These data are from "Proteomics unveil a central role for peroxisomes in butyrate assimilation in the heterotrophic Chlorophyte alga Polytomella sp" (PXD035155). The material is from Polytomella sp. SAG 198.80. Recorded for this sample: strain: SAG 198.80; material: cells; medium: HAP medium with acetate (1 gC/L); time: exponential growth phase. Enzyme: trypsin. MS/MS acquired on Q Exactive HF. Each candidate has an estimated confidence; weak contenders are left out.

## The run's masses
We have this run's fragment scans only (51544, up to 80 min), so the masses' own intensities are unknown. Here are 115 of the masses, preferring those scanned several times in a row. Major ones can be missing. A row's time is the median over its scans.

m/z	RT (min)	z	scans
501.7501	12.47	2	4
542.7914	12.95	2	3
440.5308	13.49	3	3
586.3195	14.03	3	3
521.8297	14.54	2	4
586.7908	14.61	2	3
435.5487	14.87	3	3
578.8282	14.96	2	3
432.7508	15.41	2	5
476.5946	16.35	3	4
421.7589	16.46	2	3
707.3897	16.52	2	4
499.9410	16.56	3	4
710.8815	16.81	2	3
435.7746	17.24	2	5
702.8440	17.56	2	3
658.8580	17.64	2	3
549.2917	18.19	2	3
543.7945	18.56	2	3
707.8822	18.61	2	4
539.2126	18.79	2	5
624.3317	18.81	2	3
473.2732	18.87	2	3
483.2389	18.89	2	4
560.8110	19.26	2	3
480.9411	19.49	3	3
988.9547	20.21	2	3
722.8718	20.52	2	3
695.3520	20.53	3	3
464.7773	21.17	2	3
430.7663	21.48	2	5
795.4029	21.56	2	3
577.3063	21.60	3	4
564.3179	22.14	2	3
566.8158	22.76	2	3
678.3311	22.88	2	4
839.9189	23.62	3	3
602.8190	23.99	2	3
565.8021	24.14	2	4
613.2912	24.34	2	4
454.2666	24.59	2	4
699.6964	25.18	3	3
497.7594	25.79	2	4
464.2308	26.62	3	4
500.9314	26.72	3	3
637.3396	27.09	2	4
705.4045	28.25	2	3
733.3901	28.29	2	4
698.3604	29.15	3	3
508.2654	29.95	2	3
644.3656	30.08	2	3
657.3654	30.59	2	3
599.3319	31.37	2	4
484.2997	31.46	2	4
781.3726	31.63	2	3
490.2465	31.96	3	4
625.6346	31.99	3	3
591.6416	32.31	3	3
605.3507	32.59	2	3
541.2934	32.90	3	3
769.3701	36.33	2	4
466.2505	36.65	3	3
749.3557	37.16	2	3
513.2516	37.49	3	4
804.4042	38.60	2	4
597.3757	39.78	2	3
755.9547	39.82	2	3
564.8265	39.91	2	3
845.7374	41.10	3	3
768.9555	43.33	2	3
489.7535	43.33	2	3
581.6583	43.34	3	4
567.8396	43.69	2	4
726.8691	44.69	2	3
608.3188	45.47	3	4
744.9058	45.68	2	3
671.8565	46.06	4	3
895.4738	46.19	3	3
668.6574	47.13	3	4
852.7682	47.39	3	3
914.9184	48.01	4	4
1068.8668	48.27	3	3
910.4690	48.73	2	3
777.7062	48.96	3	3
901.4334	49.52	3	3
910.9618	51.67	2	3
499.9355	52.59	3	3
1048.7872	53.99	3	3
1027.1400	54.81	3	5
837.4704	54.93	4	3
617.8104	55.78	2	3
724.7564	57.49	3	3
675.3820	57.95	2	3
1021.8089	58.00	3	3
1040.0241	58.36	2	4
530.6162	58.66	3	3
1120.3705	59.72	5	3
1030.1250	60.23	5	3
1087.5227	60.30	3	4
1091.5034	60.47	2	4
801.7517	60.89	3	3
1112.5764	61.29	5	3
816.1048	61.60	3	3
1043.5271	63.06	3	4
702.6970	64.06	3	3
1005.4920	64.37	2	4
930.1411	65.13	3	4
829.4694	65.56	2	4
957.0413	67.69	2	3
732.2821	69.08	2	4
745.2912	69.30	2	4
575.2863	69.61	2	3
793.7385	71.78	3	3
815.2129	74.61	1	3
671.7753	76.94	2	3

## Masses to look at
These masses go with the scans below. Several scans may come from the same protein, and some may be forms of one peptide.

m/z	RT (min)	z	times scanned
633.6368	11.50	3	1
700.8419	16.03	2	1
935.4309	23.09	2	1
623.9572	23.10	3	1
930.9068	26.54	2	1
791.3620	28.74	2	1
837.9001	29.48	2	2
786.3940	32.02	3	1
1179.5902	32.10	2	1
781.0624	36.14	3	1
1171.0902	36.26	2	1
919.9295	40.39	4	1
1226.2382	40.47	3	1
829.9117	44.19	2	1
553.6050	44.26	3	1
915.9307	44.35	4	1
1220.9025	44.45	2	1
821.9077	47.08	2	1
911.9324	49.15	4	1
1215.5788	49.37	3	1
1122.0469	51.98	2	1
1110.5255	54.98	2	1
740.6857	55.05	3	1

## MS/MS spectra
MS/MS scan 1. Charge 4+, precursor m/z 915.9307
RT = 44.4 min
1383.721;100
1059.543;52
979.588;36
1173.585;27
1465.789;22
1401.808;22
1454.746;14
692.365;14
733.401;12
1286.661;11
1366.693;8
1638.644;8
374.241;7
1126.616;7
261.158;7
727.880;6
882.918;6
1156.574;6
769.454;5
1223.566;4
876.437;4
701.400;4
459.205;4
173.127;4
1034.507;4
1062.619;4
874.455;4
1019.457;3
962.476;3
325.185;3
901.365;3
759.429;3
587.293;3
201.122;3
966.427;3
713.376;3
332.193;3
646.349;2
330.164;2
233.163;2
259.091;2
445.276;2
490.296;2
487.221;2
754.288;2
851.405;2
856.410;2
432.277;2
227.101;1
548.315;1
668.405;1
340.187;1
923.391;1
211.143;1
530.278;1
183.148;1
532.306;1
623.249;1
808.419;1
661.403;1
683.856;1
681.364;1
Potential peptides:
- SLEEVGAGDQGHMFGYATDETPELM[+15.9949]PLTHVLATK | 90%
Protein: S-adenosylmethionine synthase (PPAR00522_LOCUS7771, A0A7S0YBR9, Polytomella parva)
Ion assignments: 979.588 [y9], 1465.789 [y13], 1401.808 [y13-64], 733.401 [y13^2], 1126.616 [y10], 769.454 [y7], 701.400 [y13-64^2], 459.205 [b4], 173.127 [a2], 1062.619 [y10-64], 201.122 [b2], 330.164 [b3], 490.296 [y9^2], 487.221 [int(PELM[+15.9949])], 432.277 [y4], 548.315 [int(PLTHV)], 668.405 [y6], 340.187 [int(PEL)], 661.403 [int(PLTHVL)]

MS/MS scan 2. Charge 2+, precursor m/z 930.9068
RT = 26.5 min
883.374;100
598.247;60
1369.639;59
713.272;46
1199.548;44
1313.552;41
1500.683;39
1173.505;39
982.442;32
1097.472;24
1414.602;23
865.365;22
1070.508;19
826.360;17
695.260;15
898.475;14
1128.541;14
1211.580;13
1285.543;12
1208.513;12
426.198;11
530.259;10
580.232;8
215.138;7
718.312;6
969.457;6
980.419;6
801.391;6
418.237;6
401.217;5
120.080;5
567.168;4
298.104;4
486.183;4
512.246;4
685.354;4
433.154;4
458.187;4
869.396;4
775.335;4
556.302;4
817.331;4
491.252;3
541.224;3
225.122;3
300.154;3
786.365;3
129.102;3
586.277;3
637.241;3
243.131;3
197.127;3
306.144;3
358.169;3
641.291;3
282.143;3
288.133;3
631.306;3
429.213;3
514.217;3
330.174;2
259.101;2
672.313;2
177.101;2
Potential peptides:
- EIGFTSEDVGLDGDKC[+47.9847]K | 90%
Protein: S-adenosylmethionine synthase (PPAR00522_LOCUS7771, A0A7S0YBR9, Polytomella parva)
Ion assignments: 883.374 [y8], 598.247 [y5], 713.272 [y6], 1313.552 [y12], 982.442 [y9], 1097.472 [y10], 1414.602 [y13], 865.365 [y8-18], 826.360 [y7], 695.260 [y6-18], 1208.513 [y11-18], 426.198 [y3], 530.259 [b5-18], 580.232 [y5-18], 215.138 [a2], 120.080 [immonium F], 298.104 [y2], 433.154 [int(TSED)], 541.224 [y4], 225.122 [b2-18], 300.154 [b3], 129.102 [y1-18], 243.131 [b2], 306.144 [int(GFT)], 282.143 [b3-18], 288.133 [int(GFT-18)], 429.213 [b4-18]

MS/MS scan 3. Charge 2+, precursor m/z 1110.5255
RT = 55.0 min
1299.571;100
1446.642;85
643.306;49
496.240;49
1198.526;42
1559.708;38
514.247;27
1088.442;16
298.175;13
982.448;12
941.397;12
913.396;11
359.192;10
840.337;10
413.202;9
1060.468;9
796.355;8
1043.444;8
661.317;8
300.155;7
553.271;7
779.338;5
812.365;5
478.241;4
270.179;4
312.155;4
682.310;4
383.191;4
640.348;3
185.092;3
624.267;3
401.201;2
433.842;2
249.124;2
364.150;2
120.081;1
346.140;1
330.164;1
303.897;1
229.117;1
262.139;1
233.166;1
Potential peptides:
- [+42.0106]-AALDTFLFTSESVNEGHPDK | 99%
Protein: S-adenosylmethionine synthase (PPAR00522_LOCUS7771, A0A7S0YBR9, Polytomella parva)
Ion assignments: 1299.571 [y12], 1446.642 [y13], 643.306 [b6-18], 496.240 [b5-18], 1198.526 [y11], 1559.708 [y14], 514.247 [b5], 298.175 [b3], 982.448 [y9], 359.192 [y3], 413.202 [b4], 796.355 [y7], 661.317 [b6], 300.155 [int(ALD)], 553.271 [y5], 779.338 [y7-17], 478.241 [y4-18], 270.179 [a3], 312.155 [int(LDT-18)], 682.310 [y6], 185.092 [b2], 401.201 [int(ALDT)], 249.124 [int(TF)], 364.150 [int(DTF)], 120.081 [immonium F], 346.140 [int(DTF-18)], 330.164 [int(LDT)], 229.117 [int(LD)], 262.139 [y2]

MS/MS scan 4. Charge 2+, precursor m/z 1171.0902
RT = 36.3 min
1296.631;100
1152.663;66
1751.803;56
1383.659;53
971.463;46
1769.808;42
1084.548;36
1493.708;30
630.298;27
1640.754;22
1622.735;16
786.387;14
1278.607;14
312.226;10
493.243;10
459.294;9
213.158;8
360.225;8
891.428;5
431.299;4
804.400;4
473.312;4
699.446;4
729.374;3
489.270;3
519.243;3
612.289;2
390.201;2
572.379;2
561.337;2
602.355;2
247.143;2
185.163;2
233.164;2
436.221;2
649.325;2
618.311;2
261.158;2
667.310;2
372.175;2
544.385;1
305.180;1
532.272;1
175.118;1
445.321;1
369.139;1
Potential peptides:
- VLVFIEEQSPDIGQGVHGMGTK | 99%
Protein: S-adenosylmethionine synthase (PPAR00522_LOCUS7771, A0A7S0YBR9, Polytomella parva)
Ion assignments: 1296.631 [y13], 1751.803 [y17-18], 1383.659 [y14], 971.463 [y10], 1769.808 [y17], 1084.548 [y11], 1493.708 [y15-18], 630.298 [y6], 1640.754 [y16], 1622.735 [y16-18], 786.387 [y8], 1278.607 [y13-18], 312.226 [b3], 493.243 [y5], 459.294 [b4], 213.158 [b2], 360.225 [int(LVF)], 431.299 [a4], 473.312 [int(LVFI)], 729.374 [y7], 489.270 [int(VFIE)], 519.243 [int(FIEE)], 612.289 [y6-18], 390.201 [int(FIE)], 572.379 [b5], 247.143 [int(VF)], 185.163 [a2], 233.164 [int(FI-28)], 436.221 [y4], 261.158 [int(FI)], 372.175 [int(IEE)], 544.385 [a5], 305.180 [y3]

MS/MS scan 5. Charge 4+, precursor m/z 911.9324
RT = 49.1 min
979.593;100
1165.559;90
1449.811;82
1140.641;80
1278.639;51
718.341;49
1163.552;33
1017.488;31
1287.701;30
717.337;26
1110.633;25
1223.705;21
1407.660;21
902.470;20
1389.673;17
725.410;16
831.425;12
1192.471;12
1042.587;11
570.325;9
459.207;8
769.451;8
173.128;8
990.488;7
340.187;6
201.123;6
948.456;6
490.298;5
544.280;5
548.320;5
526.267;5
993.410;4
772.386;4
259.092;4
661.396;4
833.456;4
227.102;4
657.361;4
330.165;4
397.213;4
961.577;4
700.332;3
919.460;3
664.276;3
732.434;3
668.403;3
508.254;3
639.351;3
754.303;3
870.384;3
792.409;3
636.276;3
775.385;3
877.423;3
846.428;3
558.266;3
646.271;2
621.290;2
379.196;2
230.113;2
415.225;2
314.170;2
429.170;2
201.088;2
Compared with scan 1, the neutral mass is about 15.99 Da lighter. Shared peaks include that scan's b2, b3, b4, y6, y7, y9 and y9^2. Moved by the same mass, divided by the ion's charge: scan 1's y10 to 1110.633, y13 to 1449.811, y13^2 to 725.410.
Potential peptides:
- SLEEVGAGDQGHMFGYATDETPELMPLTHVLATK | 90%
Protein: S-adenosylmethionine synthase (PPAR00522_LOCUS7771, A0A7S0YBR9, Polytomella parva)
Ion assignments: 979.593 [y9], 1449.811 [y13], 1110.633 [y10], 1223.705 [y11], 725.410 [y13^2], 459.207 [b4], 769.451 [y7], 173.128 [a2], 340.187 [int(PEL)], 201.123 [b2], 490.298 [y9^2], 548.320 [int(PLTHV)], 330.165 [b3], 961.577 [y9-18], 668.403 [y6]

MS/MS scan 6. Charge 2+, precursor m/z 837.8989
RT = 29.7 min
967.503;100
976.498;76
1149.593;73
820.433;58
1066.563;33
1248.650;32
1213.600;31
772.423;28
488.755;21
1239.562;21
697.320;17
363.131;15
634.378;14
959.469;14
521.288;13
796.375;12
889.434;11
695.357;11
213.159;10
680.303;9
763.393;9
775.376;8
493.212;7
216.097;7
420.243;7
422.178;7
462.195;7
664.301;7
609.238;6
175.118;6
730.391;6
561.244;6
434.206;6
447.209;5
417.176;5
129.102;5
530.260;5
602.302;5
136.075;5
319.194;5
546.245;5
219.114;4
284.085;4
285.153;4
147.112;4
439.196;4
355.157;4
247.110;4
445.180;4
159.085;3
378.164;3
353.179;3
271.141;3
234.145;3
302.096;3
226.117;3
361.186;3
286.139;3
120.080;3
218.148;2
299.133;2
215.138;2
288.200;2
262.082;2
Potential peptides:
- TNM[+15.9949]VM[+15.9949]VFGEITTTAK | 99%
Protein: S-adenosylmethionine synthase (PPAR00522_LOCUS7771, A0A7S0YBR9, Polytomella parva)
Ion assignments: 967.503 [y9], 820.433 [y8], 1066.563 [y10], 1213.600 [y11], 363.131 [b3], 634.378 [y6], 521.288 [y5], 493.212 [int(M[+15.9949]VM[+15.9949]V)], 216.097 [b2], 420.243 [y4], 462.195 [b4], 609.238 [b5], 434.206 [a4], 129.102 [y1-18], 319.194 [y3], 147.112 [y1], 120.080 [immonium F], 218.148 [y2], 299.133 [b3-64]

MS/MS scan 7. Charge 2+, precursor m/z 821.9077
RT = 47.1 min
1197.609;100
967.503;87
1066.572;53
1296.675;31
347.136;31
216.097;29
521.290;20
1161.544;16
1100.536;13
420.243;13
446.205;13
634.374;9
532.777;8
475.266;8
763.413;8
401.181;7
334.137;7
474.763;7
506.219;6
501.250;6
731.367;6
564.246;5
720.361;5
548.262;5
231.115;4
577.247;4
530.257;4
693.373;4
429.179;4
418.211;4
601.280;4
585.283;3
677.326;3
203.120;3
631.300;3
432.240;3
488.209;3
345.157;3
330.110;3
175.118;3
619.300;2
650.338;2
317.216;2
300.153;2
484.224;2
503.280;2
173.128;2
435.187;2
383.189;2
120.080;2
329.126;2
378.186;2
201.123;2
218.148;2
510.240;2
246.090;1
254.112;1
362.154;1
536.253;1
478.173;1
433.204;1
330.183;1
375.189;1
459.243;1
Against scan 6, this peptide measures about 31.98 Da lighter. The peaks in common include scan 6's b2, y2, y4, y5, y6, y9 and y10. Moved by the same mass: that scan's b5 to 577.247.
Potential peptides:
- TNMVMVFGEITTTAK | 99%
Protein: S-adenosylmethionine synthase (PPAR00522_LOCUS7771, A0A7S0YBR9, Polytomella parva)
Ion assignments: 1197.609 [y11], 967.503 [y9], 1066.572 [y10], 1296.675 [y12], 347.136 [b3], 216.097 [b2], 521.290 [y5], 420.243 [y4], 446.205 [b4], 634.374 [y6], 763.413 [y7], 334.137 [int(FGE)], 231.115 [int(MV)], 577.247 [b5], 429.179 [b4-17], 418.211 [a4], 203.120 [int(MV-28)], 345.157 [int(NMV)], 330.110 [b3-17], 300.153 [int(GEI)], 503.280 [y5-18], 120.080 [immonium F], 329.126 [b3-18], 201.123 [y2-17], 218.148 [y2], 246.090 [int(NM)], 362.154 [int(MVM)], 433.204 [int(VFGE)], 330.183 [int(VMV)]

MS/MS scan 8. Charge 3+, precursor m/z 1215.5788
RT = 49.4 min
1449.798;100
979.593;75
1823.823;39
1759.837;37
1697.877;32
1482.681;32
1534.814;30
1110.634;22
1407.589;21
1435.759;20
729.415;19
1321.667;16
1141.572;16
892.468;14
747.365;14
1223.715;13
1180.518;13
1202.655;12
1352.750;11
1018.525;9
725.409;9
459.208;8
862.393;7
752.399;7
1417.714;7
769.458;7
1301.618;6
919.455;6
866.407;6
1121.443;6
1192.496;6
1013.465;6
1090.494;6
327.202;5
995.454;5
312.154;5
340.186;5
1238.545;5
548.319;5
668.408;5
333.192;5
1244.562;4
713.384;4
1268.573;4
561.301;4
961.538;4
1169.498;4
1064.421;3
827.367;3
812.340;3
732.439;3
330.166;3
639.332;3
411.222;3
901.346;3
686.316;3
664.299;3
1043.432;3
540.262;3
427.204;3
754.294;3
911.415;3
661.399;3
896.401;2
The same neutral mass as scan 5, at another charge and at about the same time. Shared peaks include scan 5's b4, y6, y7, y9, y10, y11, y13 and y13^2.
Potential peptides:
- SLEEVGAGDQGHMFGYATDETPELMPLTHVLATK | 90%
Protein: S-adenosylmethionine synthase (PPAR00522_LOCUS7771, A0A7S0YBR9, Polytomella parva)
Ion assignments: 1449.798 [y13], 979.593 [y9], 1110.634 [y10], 1223.715 [y11], 1180.518 [b12], 1352.750 [y12], 725.409 [y13^2], 459.208 [b4], 769.458 [y7], 1301.618 [y23^2], 312.154 [b3-18], 340.186 [int(PEL)], 548.319 [int(PLTHV)], 668.408 [y6], 330.166 [b3], 540.262 [b5-18], 661.399 [int(PLTHVL)]

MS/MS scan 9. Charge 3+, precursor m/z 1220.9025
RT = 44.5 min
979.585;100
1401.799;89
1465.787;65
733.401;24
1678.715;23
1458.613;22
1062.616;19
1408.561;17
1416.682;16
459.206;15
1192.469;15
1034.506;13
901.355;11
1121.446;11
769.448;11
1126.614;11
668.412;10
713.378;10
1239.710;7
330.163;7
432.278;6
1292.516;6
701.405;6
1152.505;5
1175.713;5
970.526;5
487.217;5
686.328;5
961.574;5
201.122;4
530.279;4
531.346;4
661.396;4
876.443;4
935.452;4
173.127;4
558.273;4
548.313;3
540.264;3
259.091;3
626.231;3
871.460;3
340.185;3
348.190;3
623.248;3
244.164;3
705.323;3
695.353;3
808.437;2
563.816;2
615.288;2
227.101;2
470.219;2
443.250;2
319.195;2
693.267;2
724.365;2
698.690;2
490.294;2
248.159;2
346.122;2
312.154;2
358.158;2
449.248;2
The same neutral mass as scan 1, at another charge and at about the same time. The peaks in common include scan 1's y4, y6, y7, y9, y9^2, y10, y13 and y13^2.
Potential peptides:
- SLEEVGAGDQGHMFGYATDETPELM[+15.9949]PLTHVLATK | 99%
Protein: S-adenosylmethionine synthase (PPAR00522_LOCUS7771, A0A7S0YBR9, Polytomella parva)
Ion assignments: 979.585 [y9], 1401.799 [y13-64], 1465.787 [y13], 733.401 [y13^2], 1678.715 [b16], 1458.613 [b14], 1062.616 [y10-64], 459.206 [b4], 769.448 [y7], 1126.614 [y10], 668.412 [y6], 1239.710 [y11], 330.163 [b3], 432.278 [y4], 701.405 [y13-64^2], 1175.713 [y11-64], 487.217 [int(PELM[+15.9949])], 686.328 [b7], 961.574 [y9-18], 201.122 [b2], 530.279 [a5], 531.346 [y5], 661.396 [int(PLTHVL)], 173.127 [a2], 558.273 [b5], 548.313 [int(PLTHV)], 540.264 [b5-18], 259.091 [int(EE)], 340.185 [int(PEL)], 563.816 [y10^2], 615.288 [b6], 227.101 [int(PE)], 319.195 [y3], 490.294 [y9^2], 248.159 [y2], 346.122 [int(TDE)], 312.154 [b3-18], 358.158 [int(EEV)], 449.248 [int(PLTH)]

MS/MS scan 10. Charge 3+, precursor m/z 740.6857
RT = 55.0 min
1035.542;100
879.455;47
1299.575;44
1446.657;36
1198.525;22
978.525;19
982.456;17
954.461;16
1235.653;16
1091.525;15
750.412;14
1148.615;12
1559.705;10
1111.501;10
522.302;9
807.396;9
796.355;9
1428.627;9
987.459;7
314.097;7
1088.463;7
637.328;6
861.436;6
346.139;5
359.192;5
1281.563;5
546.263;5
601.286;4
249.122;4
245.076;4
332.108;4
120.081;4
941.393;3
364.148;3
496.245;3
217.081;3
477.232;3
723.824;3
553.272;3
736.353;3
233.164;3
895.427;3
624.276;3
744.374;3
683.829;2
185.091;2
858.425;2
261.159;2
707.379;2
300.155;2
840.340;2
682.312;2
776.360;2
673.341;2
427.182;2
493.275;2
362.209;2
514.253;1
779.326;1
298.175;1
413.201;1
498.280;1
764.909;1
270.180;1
Same neutral mass as scan 3, in a different charge state and at about the same time. The peaks in common include that scan's y3, y5, y6, y7, y9, y11, y12 and y13.
Potential peptides:
- [+42.0106]-AALDTFLFTSESVNEGHPDK | 99%
Protein: S-adenosylmethionine synthase (PPAR00522_LOCUS7771, A0A7S0YBR9, Polytomella parva)
Ion assignments: 1299.575 [y12], 1446.657 [y13], 1198.525 [y11], 982.456 [y9], 1091.525 [b10-18], 1111.501 [y10], 796.355 [y7], 1428.627 [y13-18], 346.139 [int(DTF-18)], 359.192 [y3], 1281.563 [y12-18], 120.081 [immonium F], 364.148 [int(DTF)], 496.245 [y4], 477.232 [int(LDTF)], 723.824 [y13^2], 553.272 [y5], 895.427 [y8], 185.091 [b2], 300.155 [int(ALD)], 682.312 [y6], 362.209 [int(TFL)], 514.253 [b5], 779.326 [y7-17], 298.175 [b3], 413.201 [b4], 270.180 [a3]

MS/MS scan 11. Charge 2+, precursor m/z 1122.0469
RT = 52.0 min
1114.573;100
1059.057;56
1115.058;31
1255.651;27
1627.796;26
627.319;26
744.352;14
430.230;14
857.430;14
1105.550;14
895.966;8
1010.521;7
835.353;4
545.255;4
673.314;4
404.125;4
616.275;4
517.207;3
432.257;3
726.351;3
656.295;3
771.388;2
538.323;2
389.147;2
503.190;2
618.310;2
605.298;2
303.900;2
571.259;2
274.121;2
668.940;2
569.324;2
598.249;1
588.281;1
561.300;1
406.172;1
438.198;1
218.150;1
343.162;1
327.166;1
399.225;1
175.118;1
Potential peptides:
- LC[+57.0215]DQVSDAVLDAVLAQDPDAK | 99%
Protein: S-adenosylmethionine synthase (PPAR00522_LOCUS7771, A0A7S0YBR9, Polytomella parva)
Ion assignments: 1255.651 [y12], 1627.796 [y16], 744.352 [y7], 430.230 [y4], 857.430 [y8], 1010.521 [y10-17], 545.255 [y5], 673.314 [y6], 404.125 [int(C[+57.0215]DQ)], 616.275 [b5], 517.207 [b4], 656.295 [y6-17], 389.147 [b3], 503.190 [int(C[+57.0215]DQV)], 274.121 [b2], 588.281 [a5], 218.150 [y2], 343.162 [int(DQV)], 399.225 [int(DAVL)]

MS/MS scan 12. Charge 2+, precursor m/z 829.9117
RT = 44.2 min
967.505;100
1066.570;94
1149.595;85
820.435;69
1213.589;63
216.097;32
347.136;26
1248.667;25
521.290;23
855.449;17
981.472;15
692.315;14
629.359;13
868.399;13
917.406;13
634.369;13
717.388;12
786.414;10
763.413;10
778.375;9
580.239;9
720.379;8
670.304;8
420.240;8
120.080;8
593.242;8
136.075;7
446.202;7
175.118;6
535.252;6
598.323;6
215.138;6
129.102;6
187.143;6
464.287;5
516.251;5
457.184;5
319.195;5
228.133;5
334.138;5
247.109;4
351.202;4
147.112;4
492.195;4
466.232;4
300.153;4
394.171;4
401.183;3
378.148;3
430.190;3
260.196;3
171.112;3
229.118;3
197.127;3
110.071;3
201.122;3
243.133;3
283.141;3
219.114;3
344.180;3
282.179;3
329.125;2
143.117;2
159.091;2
Compared with scan 6, the neutral mass is about 15.97 Da lighter. The peaks in common include that scan's y3, y4, y5, y6, y8, y9, y10 and y11.
Potential peptides:
- TNMVM[+15.9949]VFGEITTTAK | 99%
Protein: S-adenosylmethionine synthase (PPAR00522_LOCUS7771, A0A7S0YBR9, Polytomella parva)
Ion assignments: 967.505 [y9], 1066.570 [y10], 820.435 [y8], 1213.589 [y11], 216.097 [b2], 347.136 [b3], 1248.667 [y12-64], 521.290 [y5], 692.315 [b6], 634.369 [y6], 763.413 [y7], 420.240 [y4], 120.080 [immonium F], 593.242 [b5], 446.202 [b4], 215.138 [int(IT)], 129.102 [y1-18], 187.143 [int(IT-28)], 319.195 [y3], 334.138 [int(FGE)], 247.109 [int(VM[+15.9949])], 147.112 [y1], 300.153 [int(GEI)], 378.148 [int(MVM[+15.9949])], 197.127 [int(IT-18)], 201.122 [y2-17], 243.133 [int(EI)], 219.114 [int(VM[+15.9949]-28)], 344.180 [int(EIT)], 329.125 [b3-18]

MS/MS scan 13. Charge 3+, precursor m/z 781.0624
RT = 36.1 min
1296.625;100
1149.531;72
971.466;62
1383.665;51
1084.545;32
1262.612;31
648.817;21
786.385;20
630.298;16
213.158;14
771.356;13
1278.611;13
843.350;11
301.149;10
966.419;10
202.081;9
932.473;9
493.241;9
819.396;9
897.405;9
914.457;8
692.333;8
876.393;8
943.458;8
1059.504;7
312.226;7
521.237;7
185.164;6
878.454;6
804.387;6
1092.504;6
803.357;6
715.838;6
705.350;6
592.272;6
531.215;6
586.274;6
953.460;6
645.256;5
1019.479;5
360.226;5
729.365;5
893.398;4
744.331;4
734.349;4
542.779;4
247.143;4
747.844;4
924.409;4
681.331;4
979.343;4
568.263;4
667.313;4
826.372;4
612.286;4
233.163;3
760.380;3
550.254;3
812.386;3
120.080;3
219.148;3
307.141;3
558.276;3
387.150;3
Same neutral mass as scan 4, in a different charge state and at about the same time. Shared peaks include that scan's y5, y6, y7, y8, y10, y11, y13 and y14.
Potential peptides:
- VLVFIEEQSPDIGQGVHGMGTK | 99%
Protein: S-adenosylmethionine synthase (PPAR00522_LOCUS7771, A0A7S0YBR9, Polytomella parva)
Ion assignments: 1296.625 [y13], 971.466 [y10], 1383.665 [y14], 1084.545 [y11], 648.817 [y13^2], 786.385 [y8], 630.298 [y6], 213.158 [b2], 1278.611 [y13-18], 493.241 [y5], 692.333 [y14^2], 876.393 [y17-18^2], 312.226 [b3], 185.164 [a2], 953.460 [y10-18], 360.226 [int(LVF)], 729.365 [y7], 542.779 [y11^2], 247.143 [int(VF)], 747.844 [y15-17^2], 612.286 [y6-18], 120.080 [immonium F], 219.148 [int(VF-28)], 307.141 [y6-17^2], 387.150 [int(EEQ)]
Apparently also in the isolation window: SNVIGC[+57.0215]LNLADVC[+57.0215]K (2+, m/z 781.88): 202.081 [b2], 301.149 [b3], 521.237 [y4], 592.272 [y5], 705.350 [y6], 819.396 [y7], 1092.504 [y9], 1149.531 [y10], 1262.612 [y11]

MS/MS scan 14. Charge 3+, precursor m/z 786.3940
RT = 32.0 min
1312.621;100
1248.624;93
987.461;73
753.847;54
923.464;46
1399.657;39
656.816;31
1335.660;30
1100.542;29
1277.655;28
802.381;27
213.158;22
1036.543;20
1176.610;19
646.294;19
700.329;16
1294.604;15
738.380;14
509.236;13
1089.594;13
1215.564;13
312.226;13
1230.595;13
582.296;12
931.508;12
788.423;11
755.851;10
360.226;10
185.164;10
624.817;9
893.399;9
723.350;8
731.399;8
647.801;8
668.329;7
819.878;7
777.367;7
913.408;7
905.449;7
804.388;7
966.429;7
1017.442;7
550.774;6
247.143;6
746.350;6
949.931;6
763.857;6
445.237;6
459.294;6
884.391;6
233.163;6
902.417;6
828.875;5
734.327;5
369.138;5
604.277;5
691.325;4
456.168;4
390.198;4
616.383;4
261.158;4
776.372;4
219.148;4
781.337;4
Compared with scan 4, this peptide measures about 15.99 Da heavier. The peaks in common include that scan's b2, b3 and b4. Moved by the same mass: that scan's y5 to 509.236, y6 to 646.294, y8 to 802.381, y10 to 987.461, y11 to 1100.542.
Potential peptides:
- VLVFIEEQSPDIGQGVHGM[+15.9949]GTK | 99%
Protein: S-adenosylmethionine synthase (PPAR00522_LOCUS7771, A0A7S0YBR9, Polytomella parva)
Ion assignments: 1312.621 [y13], 1248.624 [y13-64], 987.461 [y10], 923.464 [y10-64], 1399.657 [y14], 656.816 [y13^2], 1335.660 [y14-64], 1100.542 [y11], 802.381 [y8], 213.158 [b2], 1036.543 [y11-64], 646.294 [y6], 700.329 [y14^2], 1294.604 [y13-18], 738.380 [y8-64], 509.236 [y5], 1215.564 [y12], 312.226 [b3], 582.296 [y6-64], 755.851 [y15-17^2], 360.226 [int(LVF)], 185.164 [a2], 624.817 [y13-64^2], 893.399 [y17^2], 647.801 [y13-18^2], 668.329 [y14-64^2], 819.878 [y16-18^2], 913.408 [y9-17], 550.774 [y11^2], 247.143 [int(VF)], 949.931 [y18^2], 445.237 [y5-64], 459.294 [b4], 884.391 [y17-18^2], 233.163 [int(FI-28)], 828.875 [y16^2], 691.325 [y14-18^2], 390.198 [int(FIE)], 261.158 [int(FI)], 219.148 [int(VF-28)]

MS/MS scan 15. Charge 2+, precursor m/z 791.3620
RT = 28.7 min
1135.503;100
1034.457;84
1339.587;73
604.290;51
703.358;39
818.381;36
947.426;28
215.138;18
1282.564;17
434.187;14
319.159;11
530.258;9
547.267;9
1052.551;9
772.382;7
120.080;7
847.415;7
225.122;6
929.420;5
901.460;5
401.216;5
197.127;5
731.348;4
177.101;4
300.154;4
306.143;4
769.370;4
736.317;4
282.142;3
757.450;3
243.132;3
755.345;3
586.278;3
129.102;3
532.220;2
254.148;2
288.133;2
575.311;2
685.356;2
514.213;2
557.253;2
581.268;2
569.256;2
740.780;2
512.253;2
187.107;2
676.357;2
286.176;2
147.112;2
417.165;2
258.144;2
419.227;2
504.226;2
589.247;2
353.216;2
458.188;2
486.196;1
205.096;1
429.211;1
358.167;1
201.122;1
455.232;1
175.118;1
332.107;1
Against scan 2, the neutral mass is about 279.09 Da lighter. Recurring here: that scan's b2 and b3. Moved by the same mass: that scan's y3 to 147.112 (y1 here), y5 to 319.159 (y3 here), y6 to 434.187 (y4 here), y7 to 547.267 (y5 here), y8 to 604.290 (y6 here).
Potential peptides:
- EIGFTSEDVGLDGDK | 99%
Protein: S-adenosylmethionine synthase (PPAR00522_LOCUS7771, A0A7S0YBR9, Polytomella parva)
Ion assignments: 1135.503 [y11], 1034.457 [y10], 1339.587 [y13], 604.290 [y6], 703.358 [y7], 818.381 [y8], 947.426 [y9], 215.138 [a2], 1282.564 [y12], 434.187 [y4], 319.159 [y3], 530.258 [b5-18], 547.267 [y5], 120.080 [immonium F], 225.122 [b2-18], 929.420 [y9-18], 177.101 [int(GF-28)], 300.154 [b3], 306.143 [int(GFT)], 282.142 [b3-18], 243.132 [b2], 586.278 [y6-18], 129.102 [y1-18], 288.133 [int(GFT-18)], 147.112 [y1], 419.227 [int(IGFT)], 205.096 [int(GF)], 429.211 [b4-18], 332.107 [int(SED)]

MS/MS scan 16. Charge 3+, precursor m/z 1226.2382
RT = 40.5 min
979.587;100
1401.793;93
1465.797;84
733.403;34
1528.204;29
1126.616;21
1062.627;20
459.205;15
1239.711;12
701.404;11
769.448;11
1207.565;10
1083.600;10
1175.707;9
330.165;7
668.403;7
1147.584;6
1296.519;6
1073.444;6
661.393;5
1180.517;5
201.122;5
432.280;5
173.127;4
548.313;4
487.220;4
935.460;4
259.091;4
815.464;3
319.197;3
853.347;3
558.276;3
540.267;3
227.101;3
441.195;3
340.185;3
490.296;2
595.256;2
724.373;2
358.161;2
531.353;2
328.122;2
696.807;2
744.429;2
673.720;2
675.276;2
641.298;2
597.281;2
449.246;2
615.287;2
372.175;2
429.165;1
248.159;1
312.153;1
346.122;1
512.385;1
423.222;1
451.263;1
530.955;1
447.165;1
Against scan 1, this peptide measures about 16.00 Da heavier. The peaks in common include scan 1's y4, y6, y7, y9, y9^2, y10, y13 and y13^2.
Potential peptides:
- SLEEVGAGDQGHM[+15.9949]FGYATDETPELM[+15.9949]PLTHVLATK | 90%
Protein: S-adenosylmethionine synthase (PPAR00522_LOCUS7771, A0A7S0YBR9, Polytomella parva)
Ion assignments: 979.587 [y9], 1401.793 [y13-64], 1465.797 [y13], 733.403 [y13^2], 1126.616 [y10], 1062.627 [y10-64], 459.205 [b4], 1239.711 [y11], 701.404 [y13-64^2], 769.448 [y7], 1175.707 [y11-64], 330.165 [b3], 668.403 [y6], 1180.517 [b12], 201.122 [b2], 432.280 [y4], 173.127 [a2], 548.313 [int(PLTHV)], 487.220 [int(PELM[+15.9949])], 259.091 [int(EE)], 319.197 [y3], 558.276 [b5], 540.267 [b5-18], 227.101 [int(PE)], 441.195 [b4-18], 340.185 [int(PEL)], 490.296 [y9^2], 358.161 [int(EEV)], 531.353 [y5], 597.281 [b6-18], 449.246 [int(PLTH)], 615.287 [b6], 372.175 [int(LEE)], 248.159 [y2], 312.153 [b3-18], 346.122 [int(TDE)], 451.263 [int(LTHV)]

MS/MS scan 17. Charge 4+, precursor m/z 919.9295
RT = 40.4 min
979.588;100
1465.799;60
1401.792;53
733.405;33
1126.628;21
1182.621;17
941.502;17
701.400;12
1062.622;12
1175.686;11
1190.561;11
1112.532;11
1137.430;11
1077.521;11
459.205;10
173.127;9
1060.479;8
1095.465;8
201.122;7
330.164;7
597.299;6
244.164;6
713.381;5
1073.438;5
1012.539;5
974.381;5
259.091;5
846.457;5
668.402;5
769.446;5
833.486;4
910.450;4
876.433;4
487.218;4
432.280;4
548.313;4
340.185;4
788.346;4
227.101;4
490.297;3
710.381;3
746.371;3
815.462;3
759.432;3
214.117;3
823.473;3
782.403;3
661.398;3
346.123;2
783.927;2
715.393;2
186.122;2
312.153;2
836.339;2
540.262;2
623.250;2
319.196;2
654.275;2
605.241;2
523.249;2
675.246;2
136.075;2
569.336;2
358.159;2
The same neutral mass as scan 16, at another charge and at about the same time. Shared peaks include scan 16's y4, y6, y7, y9, y9^2, y10, y13 and y13^2.
Potential peptides:
- SLEEVGAGDQGHM[+15.9949]FGYATDETPELM[+15.9949]PLTHVLATK | 90%
Protein: S-adenosylmethionine synthase (PPAR00522_LOCUS7771, A0A7S0YBR9, Polytomella parva)
Ion assignments: 979.588 [y9], 1465.799 [y13], 1401.792 [y13-64], 733.405 [y13^2], 1126.628 [y10], 701.400 [y13-64^2], 1062.622 [y10-64], 459.205 [b4], 173.127 [a2], 201.122 [b2], 330.164 [b3], 259.091 [int(EE)], 668.402 [y6], 769.446 [y7], 487.218 [int(PELM[+15.9949])], 432.280 [y4], 548.313 [int(PLTHV)], 340.185 [int(PEL)], 227.101 [int(PE)], 490.297 [y9^2], 661.398 [int(PLTHVL)], 346.123 [int(TDE)], 783.927 [y14^2], 312.153 [b3-18], 540.262 [b5-18], 319.196 [y3], 136.075 [immonium Y], 358.159 [int(EEV)]

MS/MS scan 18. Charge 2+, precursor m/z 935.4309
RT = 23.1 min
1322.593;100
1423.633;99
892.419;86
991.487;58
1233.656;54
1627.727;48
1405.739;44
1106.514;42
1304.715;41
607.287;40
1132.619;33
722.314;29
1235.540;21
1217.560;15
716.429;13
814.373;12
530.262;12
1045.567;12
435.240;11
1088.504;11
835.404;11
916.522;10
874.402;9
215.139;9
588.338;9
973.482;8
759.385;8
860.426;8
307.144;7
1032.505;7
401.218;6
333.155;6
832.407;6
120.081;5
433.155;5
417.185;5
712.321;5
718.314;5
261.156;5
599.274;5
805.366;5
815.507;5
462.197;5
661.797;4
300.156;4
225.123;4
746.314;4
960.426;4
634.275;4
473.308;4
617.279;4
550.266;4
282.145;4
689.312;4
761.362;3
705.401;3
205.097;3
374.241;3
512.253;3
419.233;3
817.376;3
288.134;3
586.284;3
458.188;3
Compared with scan 2, this peptide measures about 9.05 Da heavier. The peaks in common include scan 2's b3. Moved by the same mass: that scan's y2 to 307.144, y3 to 435.240, y4 to 550.266, y5 to 607.287, y6 to 722.314.
Potential peptides:
- EIGFTSEDVGLDGDKC[+57.0215]K | 99%
Protein: S-adenosylmethionine synthase (PPAR00522_LOCUS7771, A0A7S0YBR9, Polytomella parva)
Ion assignments: 1322.593 [y12], 1423.633 [y13], 892.419 [y8], 991.487 [y9], 1627.727 [y15], 1106.514 [y10], 607.287 [y5], 722.314 [y6], 814.373 [y15^2], 530.262 [b5-18], 435.240 [y3], 1088.504 [y10-18], 835.404 [y7], 874.402 [y8-18], 215.139 [a2], 973.482 [y9-18], 307.144 [y2], 120.081 [immonium F], 433.155 [int(TSED)], 712.321 [y13^2], 805.366 [y15-18^2], 661.797 [y12^2], 300.156 [b3], 225.123 [b2-18], 960.426 [b9-18], 550.266 [y4], 282.145 [b3-18], 205.097 [int(GF)]

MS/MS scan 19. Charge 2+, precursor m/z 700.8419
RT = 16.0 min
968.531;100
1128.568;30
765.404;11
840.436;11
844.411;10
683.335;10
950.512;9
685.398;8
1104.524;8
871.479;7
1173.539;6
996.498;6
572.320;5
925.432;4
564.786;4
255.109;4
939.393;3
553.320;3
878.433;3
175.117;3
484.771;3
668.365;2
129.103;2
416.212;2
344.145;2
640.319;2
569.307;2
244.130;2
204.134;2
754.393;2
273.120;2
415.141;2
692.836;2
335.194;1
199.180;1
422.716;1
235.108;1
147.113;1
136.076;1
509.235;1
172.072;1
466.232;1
Potential peptides:
- NGTC[+57.0215]PWLRPDGK | 99%
Protein: S-adenosylmethionine synthase (PPAR00522_LOCUS7771, A0A7S0YBR9, Polytomella parva)
Ion assignments: 968.531 [y8], 1128.568 [y9], 765.404 [int(PWLRPD)], 950.512 [y8-18], 685.398 [y6], 871.479 [y7], 572.320 [y5], 564.786 [y9^2], 255.109 [b3-18], 484.771 [y8^2], 668.365 [y6-17], 129.103 [y1-18], 416.212 [y4], 204.134 [y2], 273.120 [b3], 415.141 [b4-18], 147.113 [y1], 172.072 [b2]

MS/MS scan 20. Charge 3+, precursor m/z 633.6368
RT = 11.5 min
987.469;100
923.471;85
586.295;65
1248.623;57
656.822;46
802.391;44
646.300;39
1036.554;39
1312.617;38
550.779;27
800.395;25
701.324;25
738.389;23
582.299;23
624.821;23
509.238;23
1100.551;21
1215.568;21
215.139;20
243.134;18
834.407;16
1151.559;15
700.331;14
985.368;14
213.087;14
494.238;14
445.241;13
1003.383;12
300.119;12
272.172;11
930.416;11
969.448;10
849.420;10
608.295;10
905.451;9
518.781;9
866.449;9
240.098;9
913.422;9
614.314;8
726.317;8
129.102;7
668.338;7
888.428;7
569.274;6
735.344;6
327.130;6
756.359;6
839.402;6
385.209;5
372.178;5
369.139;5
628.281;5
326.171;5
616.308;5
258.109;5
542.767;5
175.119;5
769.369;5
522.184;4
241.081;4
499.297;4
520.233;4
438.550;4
Compared with scan 14, this peptide measures about 458.27 Da lighter. Recurring here: that scan's y8, y10, y11, y11^2, y12, y13, y13^2 and y14^2.
Potential peptides:
- IEEQSPDIGQGVHGM[+15.9949]GTK | 99%
Protein: S-adenosylmethionine synthase (PPAR00522_LOCUS7771, A0A7S0YBR9, Polytomella parva)
Ion assignments: 987.469 [y10], 923.471 [y10-64], 656.822 [y13^2], 802.391 [y8], 646.300 [y6], 1036.554 [y11-64], 1312.617 [y13], 550.779 [y11^2], 738.389 [y8-64], 582.299 [y6-64], 624.821 [y13-64^2], 509.238 [y5], 1100.551 [y11], 1215.568 [y12], 215.139 [a2], 243.134 [b2], 700.331 [y14^2], 213.087 [int(PD)], 494.238 [y10^2], 445.241 [y5-64], 300.119 [int(SPD)], 969.448 [b9], 608.295 [y12^2], 518.781 [y11-64^2], 866.449 [y9-64], 240.098 [int(EQ-18)], 913.422 [y9-17], 129.102 [y1-18], 668.338 [y14-64^2], 372.178 [b3], 628.281 [y6-18], 326.171 [int(PDI)], 258.109 [int(EQ)]

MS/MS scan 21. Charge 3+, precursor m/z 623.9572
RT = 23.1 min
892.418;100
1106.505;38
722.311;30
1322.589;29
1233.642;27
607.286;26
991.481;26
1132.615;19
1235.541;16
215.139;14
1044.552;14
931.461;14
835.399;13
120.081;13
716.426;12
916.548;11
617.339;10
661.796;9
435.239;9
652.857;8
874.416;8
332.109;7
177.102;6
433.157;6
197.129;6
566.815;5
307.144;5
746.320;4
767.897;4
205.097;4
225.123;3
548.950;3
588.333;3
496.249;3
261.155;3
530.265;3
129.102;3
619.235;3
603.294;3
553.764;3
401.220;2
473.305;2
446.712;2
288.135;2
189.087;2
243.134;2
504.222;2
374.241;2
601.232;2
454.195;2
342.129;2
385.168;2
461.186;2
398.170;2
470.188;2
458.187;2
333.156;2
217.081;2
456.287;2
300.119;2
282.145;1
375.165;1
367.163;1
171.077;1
The same neutral mass as scan 18, at another charge and at about the same time. Shared peaks include that scan's y5, y6, y7, y8, y9, y10, y12 and y12^2.
Potential peptides:
- EIGFTSEDVGLDGDKC[+57.0215]K | 99%
Protein: S-adenosylmethionine synthase (PPAR00522_LOCUS7771, A0A7S0YBR9, Polytomella parva)
Ion assignments: 892.418 [y8], 1106.505 [y10], 722.311 [y6], 1322.589 [y12], 607.286 [y5], 991.481 [y9], 1235.541 [y11], 215.139 [a2], 835.399 [y7], 120.081 [immonium F], 661.796 [y12^2], 435.239 [y3], 874.416 [y8-18], 332.109 [int(SED)], 177.102 [int(GF-28)], 433.157 [int(TSED)], 307.144 [y2], 205.097 [int(GF)], 225.123 [b2-18], 496.249 [y9^2], 530.265 [b5-18], 129.102 [y1-18], 553.764 [y10^2], 446.712 [y8^2], 189.087 [int(TS)], 243.134 [b2], 217.081 [int(SE)], 282.145 [b3-18], 171.077 [int(TS-18)]

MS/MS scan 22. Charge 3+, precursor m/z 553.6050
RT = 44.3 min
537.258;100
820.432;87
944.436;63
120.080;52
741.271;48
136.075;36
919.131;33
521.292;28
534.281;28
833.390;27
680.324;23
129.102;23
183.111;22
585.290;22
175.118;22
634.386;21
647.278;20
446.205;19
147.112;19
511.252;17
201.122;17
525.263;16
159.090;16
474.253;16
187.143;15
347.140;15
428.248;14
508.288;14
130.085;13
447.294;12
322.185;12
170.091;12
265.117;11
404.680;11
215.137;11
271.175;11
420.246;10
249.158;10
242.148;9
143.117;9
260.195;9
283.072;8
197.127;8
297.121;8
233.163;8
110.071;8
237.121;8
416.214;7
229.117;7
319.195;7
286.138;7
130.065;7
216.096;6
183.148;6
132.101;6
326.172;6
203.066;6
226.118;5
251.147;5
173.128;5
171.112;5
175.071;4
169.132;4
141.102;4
The same neutral mass as scan 12, at another charge and at about the same time. Recurring here: scan 12's b2, b3, b4, y1, y3, y4, y5 and y8.
Potential peptides:
- TNMVM[+15.9949]VFGEITTTAK | 99%
Protein: S-adenosylmethionine synthase (PPAR00522_LOCUS7771, A0A7S0YBR9, Polytomella parva)
Ion assignments: 820.432 [y8], 120.080 [immonium F], 521.292 [y5], 129.102 [y1-18], 634.386 [y6], 446.205 [b4], 147.112 [y1], 201.122 [y2-17], 347.140 [b3], 130.085 [y1-17], 420.246 [y4], 319.195 [y3], 216.096 [b2]

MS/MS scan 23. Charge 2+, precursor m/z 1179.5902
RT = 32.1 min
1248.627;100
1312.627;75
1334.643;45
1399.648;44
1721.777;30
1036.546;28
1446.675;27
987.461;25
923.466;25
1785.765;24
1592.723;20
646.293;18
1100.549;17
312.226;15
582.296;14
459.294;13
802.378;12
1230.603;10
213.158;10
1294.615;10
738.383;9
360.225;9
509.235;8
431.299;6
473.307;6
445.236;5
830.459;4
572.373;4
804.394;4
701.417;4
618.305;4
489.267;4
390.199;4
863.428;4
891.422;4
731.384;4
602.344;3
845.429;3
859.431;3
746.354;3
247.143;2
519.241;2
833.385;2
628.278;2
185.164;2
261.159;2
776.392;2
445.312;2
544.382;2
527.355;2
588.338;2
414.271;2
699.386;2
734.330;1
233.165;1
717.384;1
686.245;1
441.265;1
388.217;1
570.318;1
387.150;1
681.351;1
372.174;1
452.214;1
Potential peptides:
- VLVFIEEQSPDIGQGVHGM[+15.9949]GTK as its M+1 isotope | 95%
Protein: S-adenosylmethionine synthase (PPAR00522_LOCUS7771, A0A7S0YBR9, Polytomella parva)
Ion assignments: 1248.627 [y13-64], 1312.627 [y13], 1399.648 [y14], 1036.546 [y11-64], 987.461 [y10], 923.466 [y10-64], 646.293 [y6], 1100.549 [y11], 312.226 [b3], 582.296 [y6-64], 459.294 [b4], 802.378 [y8], 213.158 [b2], 1294.615 [y13-18], 738.383 [y8-64], 360.225 [int(LVF)], 509.235 [y5], 431.299 [a4], 473.307 [int(LVFI)], 445.236 [y5-64], 830.459 [b7], 572.373 [b5], 701.417 [b6], 489.267 [int(VFIE)], 390.199 [int(FIE)], 519.241 [int(FIEE)], 628.278 [y6-18], 185.164 [a2], 544.382 [a5], 388.217 [y4-64], 387.150 [int(EEQ)], 372.174 [int(IEE)], 452.214 [y4]

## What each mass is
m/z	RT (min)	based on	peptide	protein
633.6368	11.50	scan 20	IEEQSPDIGQGVHGM[+15.9949]GTK	S-adenosylmethionine synthase (A0A7S0YBR9)
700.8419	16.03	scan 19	NGTC[+57.0215]PWLRPDGK	S-adenosylmethionine synthase (A0A7S0YBR9)
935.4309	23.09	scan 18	EIGFTSEDVGLDGDKC[+57.0215]K	S-adenosylmethionine synthase (A0A7S0YBR9)
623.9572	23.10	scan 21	EIGFTSEDVGLDGDKC[+57.0215]K	S-adenosylmethionine synthase (A0A7S0YBR9)
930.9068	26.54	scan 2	EIGFTSEDVGLDGDKC[+47.9847]K	S-adenosylmethionine synthase (A0A7S0YBR9)
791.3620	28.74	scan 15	EIGFTSEDVGLDGDK	S-adenosylmethionine synthase (A0A7S0YBR9)
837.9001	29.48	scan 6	TNM[+15.9949]VM[+15.9949]VFGEITTTAK	S-adenosylmethionine synthase (A0A7S0YBR9)
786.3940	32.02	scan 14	VLVFIEEQSPDIGQGVHGM[+15.9949]GTK	S-adenosylmethionine synthase (A0A7S0YBR9)
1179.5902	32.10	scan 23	VLVFIEEQSPDIGQGVHGM[+15.9949]GTK as its M+1 isotope	S-adenosylmethionine synthase (A0A7S0YBR9)
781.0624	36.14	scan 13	VLVFIEEQSPDIGQGVHGMGTK	S-adenosylmethionine synthase (A0A7S0YBR9)
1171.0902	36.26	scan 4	VLVFIEEQSPDIGQGVHGMGTK	S-adenosylmethionine synthase (A0A7S0YBR9)
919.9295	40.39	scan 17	SLEEVGAGDQGHM[+15.9949]FGYATDETPELM[+15.9949]PLTHVLATK	S-adenosylmethionine synthase (A0A7S0YBR9)
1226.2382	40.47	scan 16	SLEEVGAGDQGHM[+15.9949]FGYATDETPELM[+15.9949]PLTHVLATK	S-adenosylmethionine synthase (A0A7S0YBR9)
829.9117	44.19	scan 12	TNMVM[+15.9949]VFGEITTTAK	S-adenosylmethionine synthase (A0A7S0YBR9)
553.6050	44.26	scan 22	TNMVM[+15.9949]VFGEITTTAK	S-adenosylmethionine synthase (A0A7S0YBR9)
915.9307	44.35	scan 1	SLEEVGAGDQGHMFGYATDETPELM[+15.9949]PLTHVLATK	S-adenosylmethionine synthase (A0A7S0YBR9)
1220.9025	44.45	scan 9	SLEEVGAGDQGHMFGYATDETPELM[+15.9949]PLTHVLATK	S-adenosylmethionine synthase (A0A7S0YBR9)
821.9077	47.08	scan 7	TNMVMVFGEITTTAK	S-adenosylmethionine synthase (A0A7S0YBR9)
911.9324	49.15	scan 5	SLEEVGAGDQGHMFGYATDETPELMPLTHVLATK	S-adenosylmethionine synthase (A0A7S0YBR9)
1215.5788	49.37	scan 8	SLEEVGAGDQGHMFGYATDETPELMPLTHVLATK	S-adenosylmethionine synthase (A0A7S0YBR9)
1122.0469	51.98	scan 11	LC[+57.0215]DQVSDAVLDAVLAQDPDAK	S-adenosylmethionine synthase (A0A7S0YBR9)
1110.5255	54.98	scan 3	[+42.0106]-AALDTFLFTSESVNEGHPDK	S-adenosylmethionine synthase (A0A7S0YBR9)
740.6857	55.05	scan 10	[+42.0106]-AALDTFLFTSESVNEGHPDK	S-adenosylmethionine synthase (A0A7S0YBR9)

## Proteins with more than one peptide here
- Scans 1, 2, 3, 4, 5, 6, 7, 8, 9, 10, 11, 12, 13, 14, 15, 16, 17, 18, 19, 20, 21, 22 and 23: 9 peptides of S-adenosylmethionine synthase (PPAR00522_LOCUS7771, A0A7S0YBR9, Polytomella parva). These scans cover residues 2-42, 51-65, 78-150 and 161-172 of its 389 residues.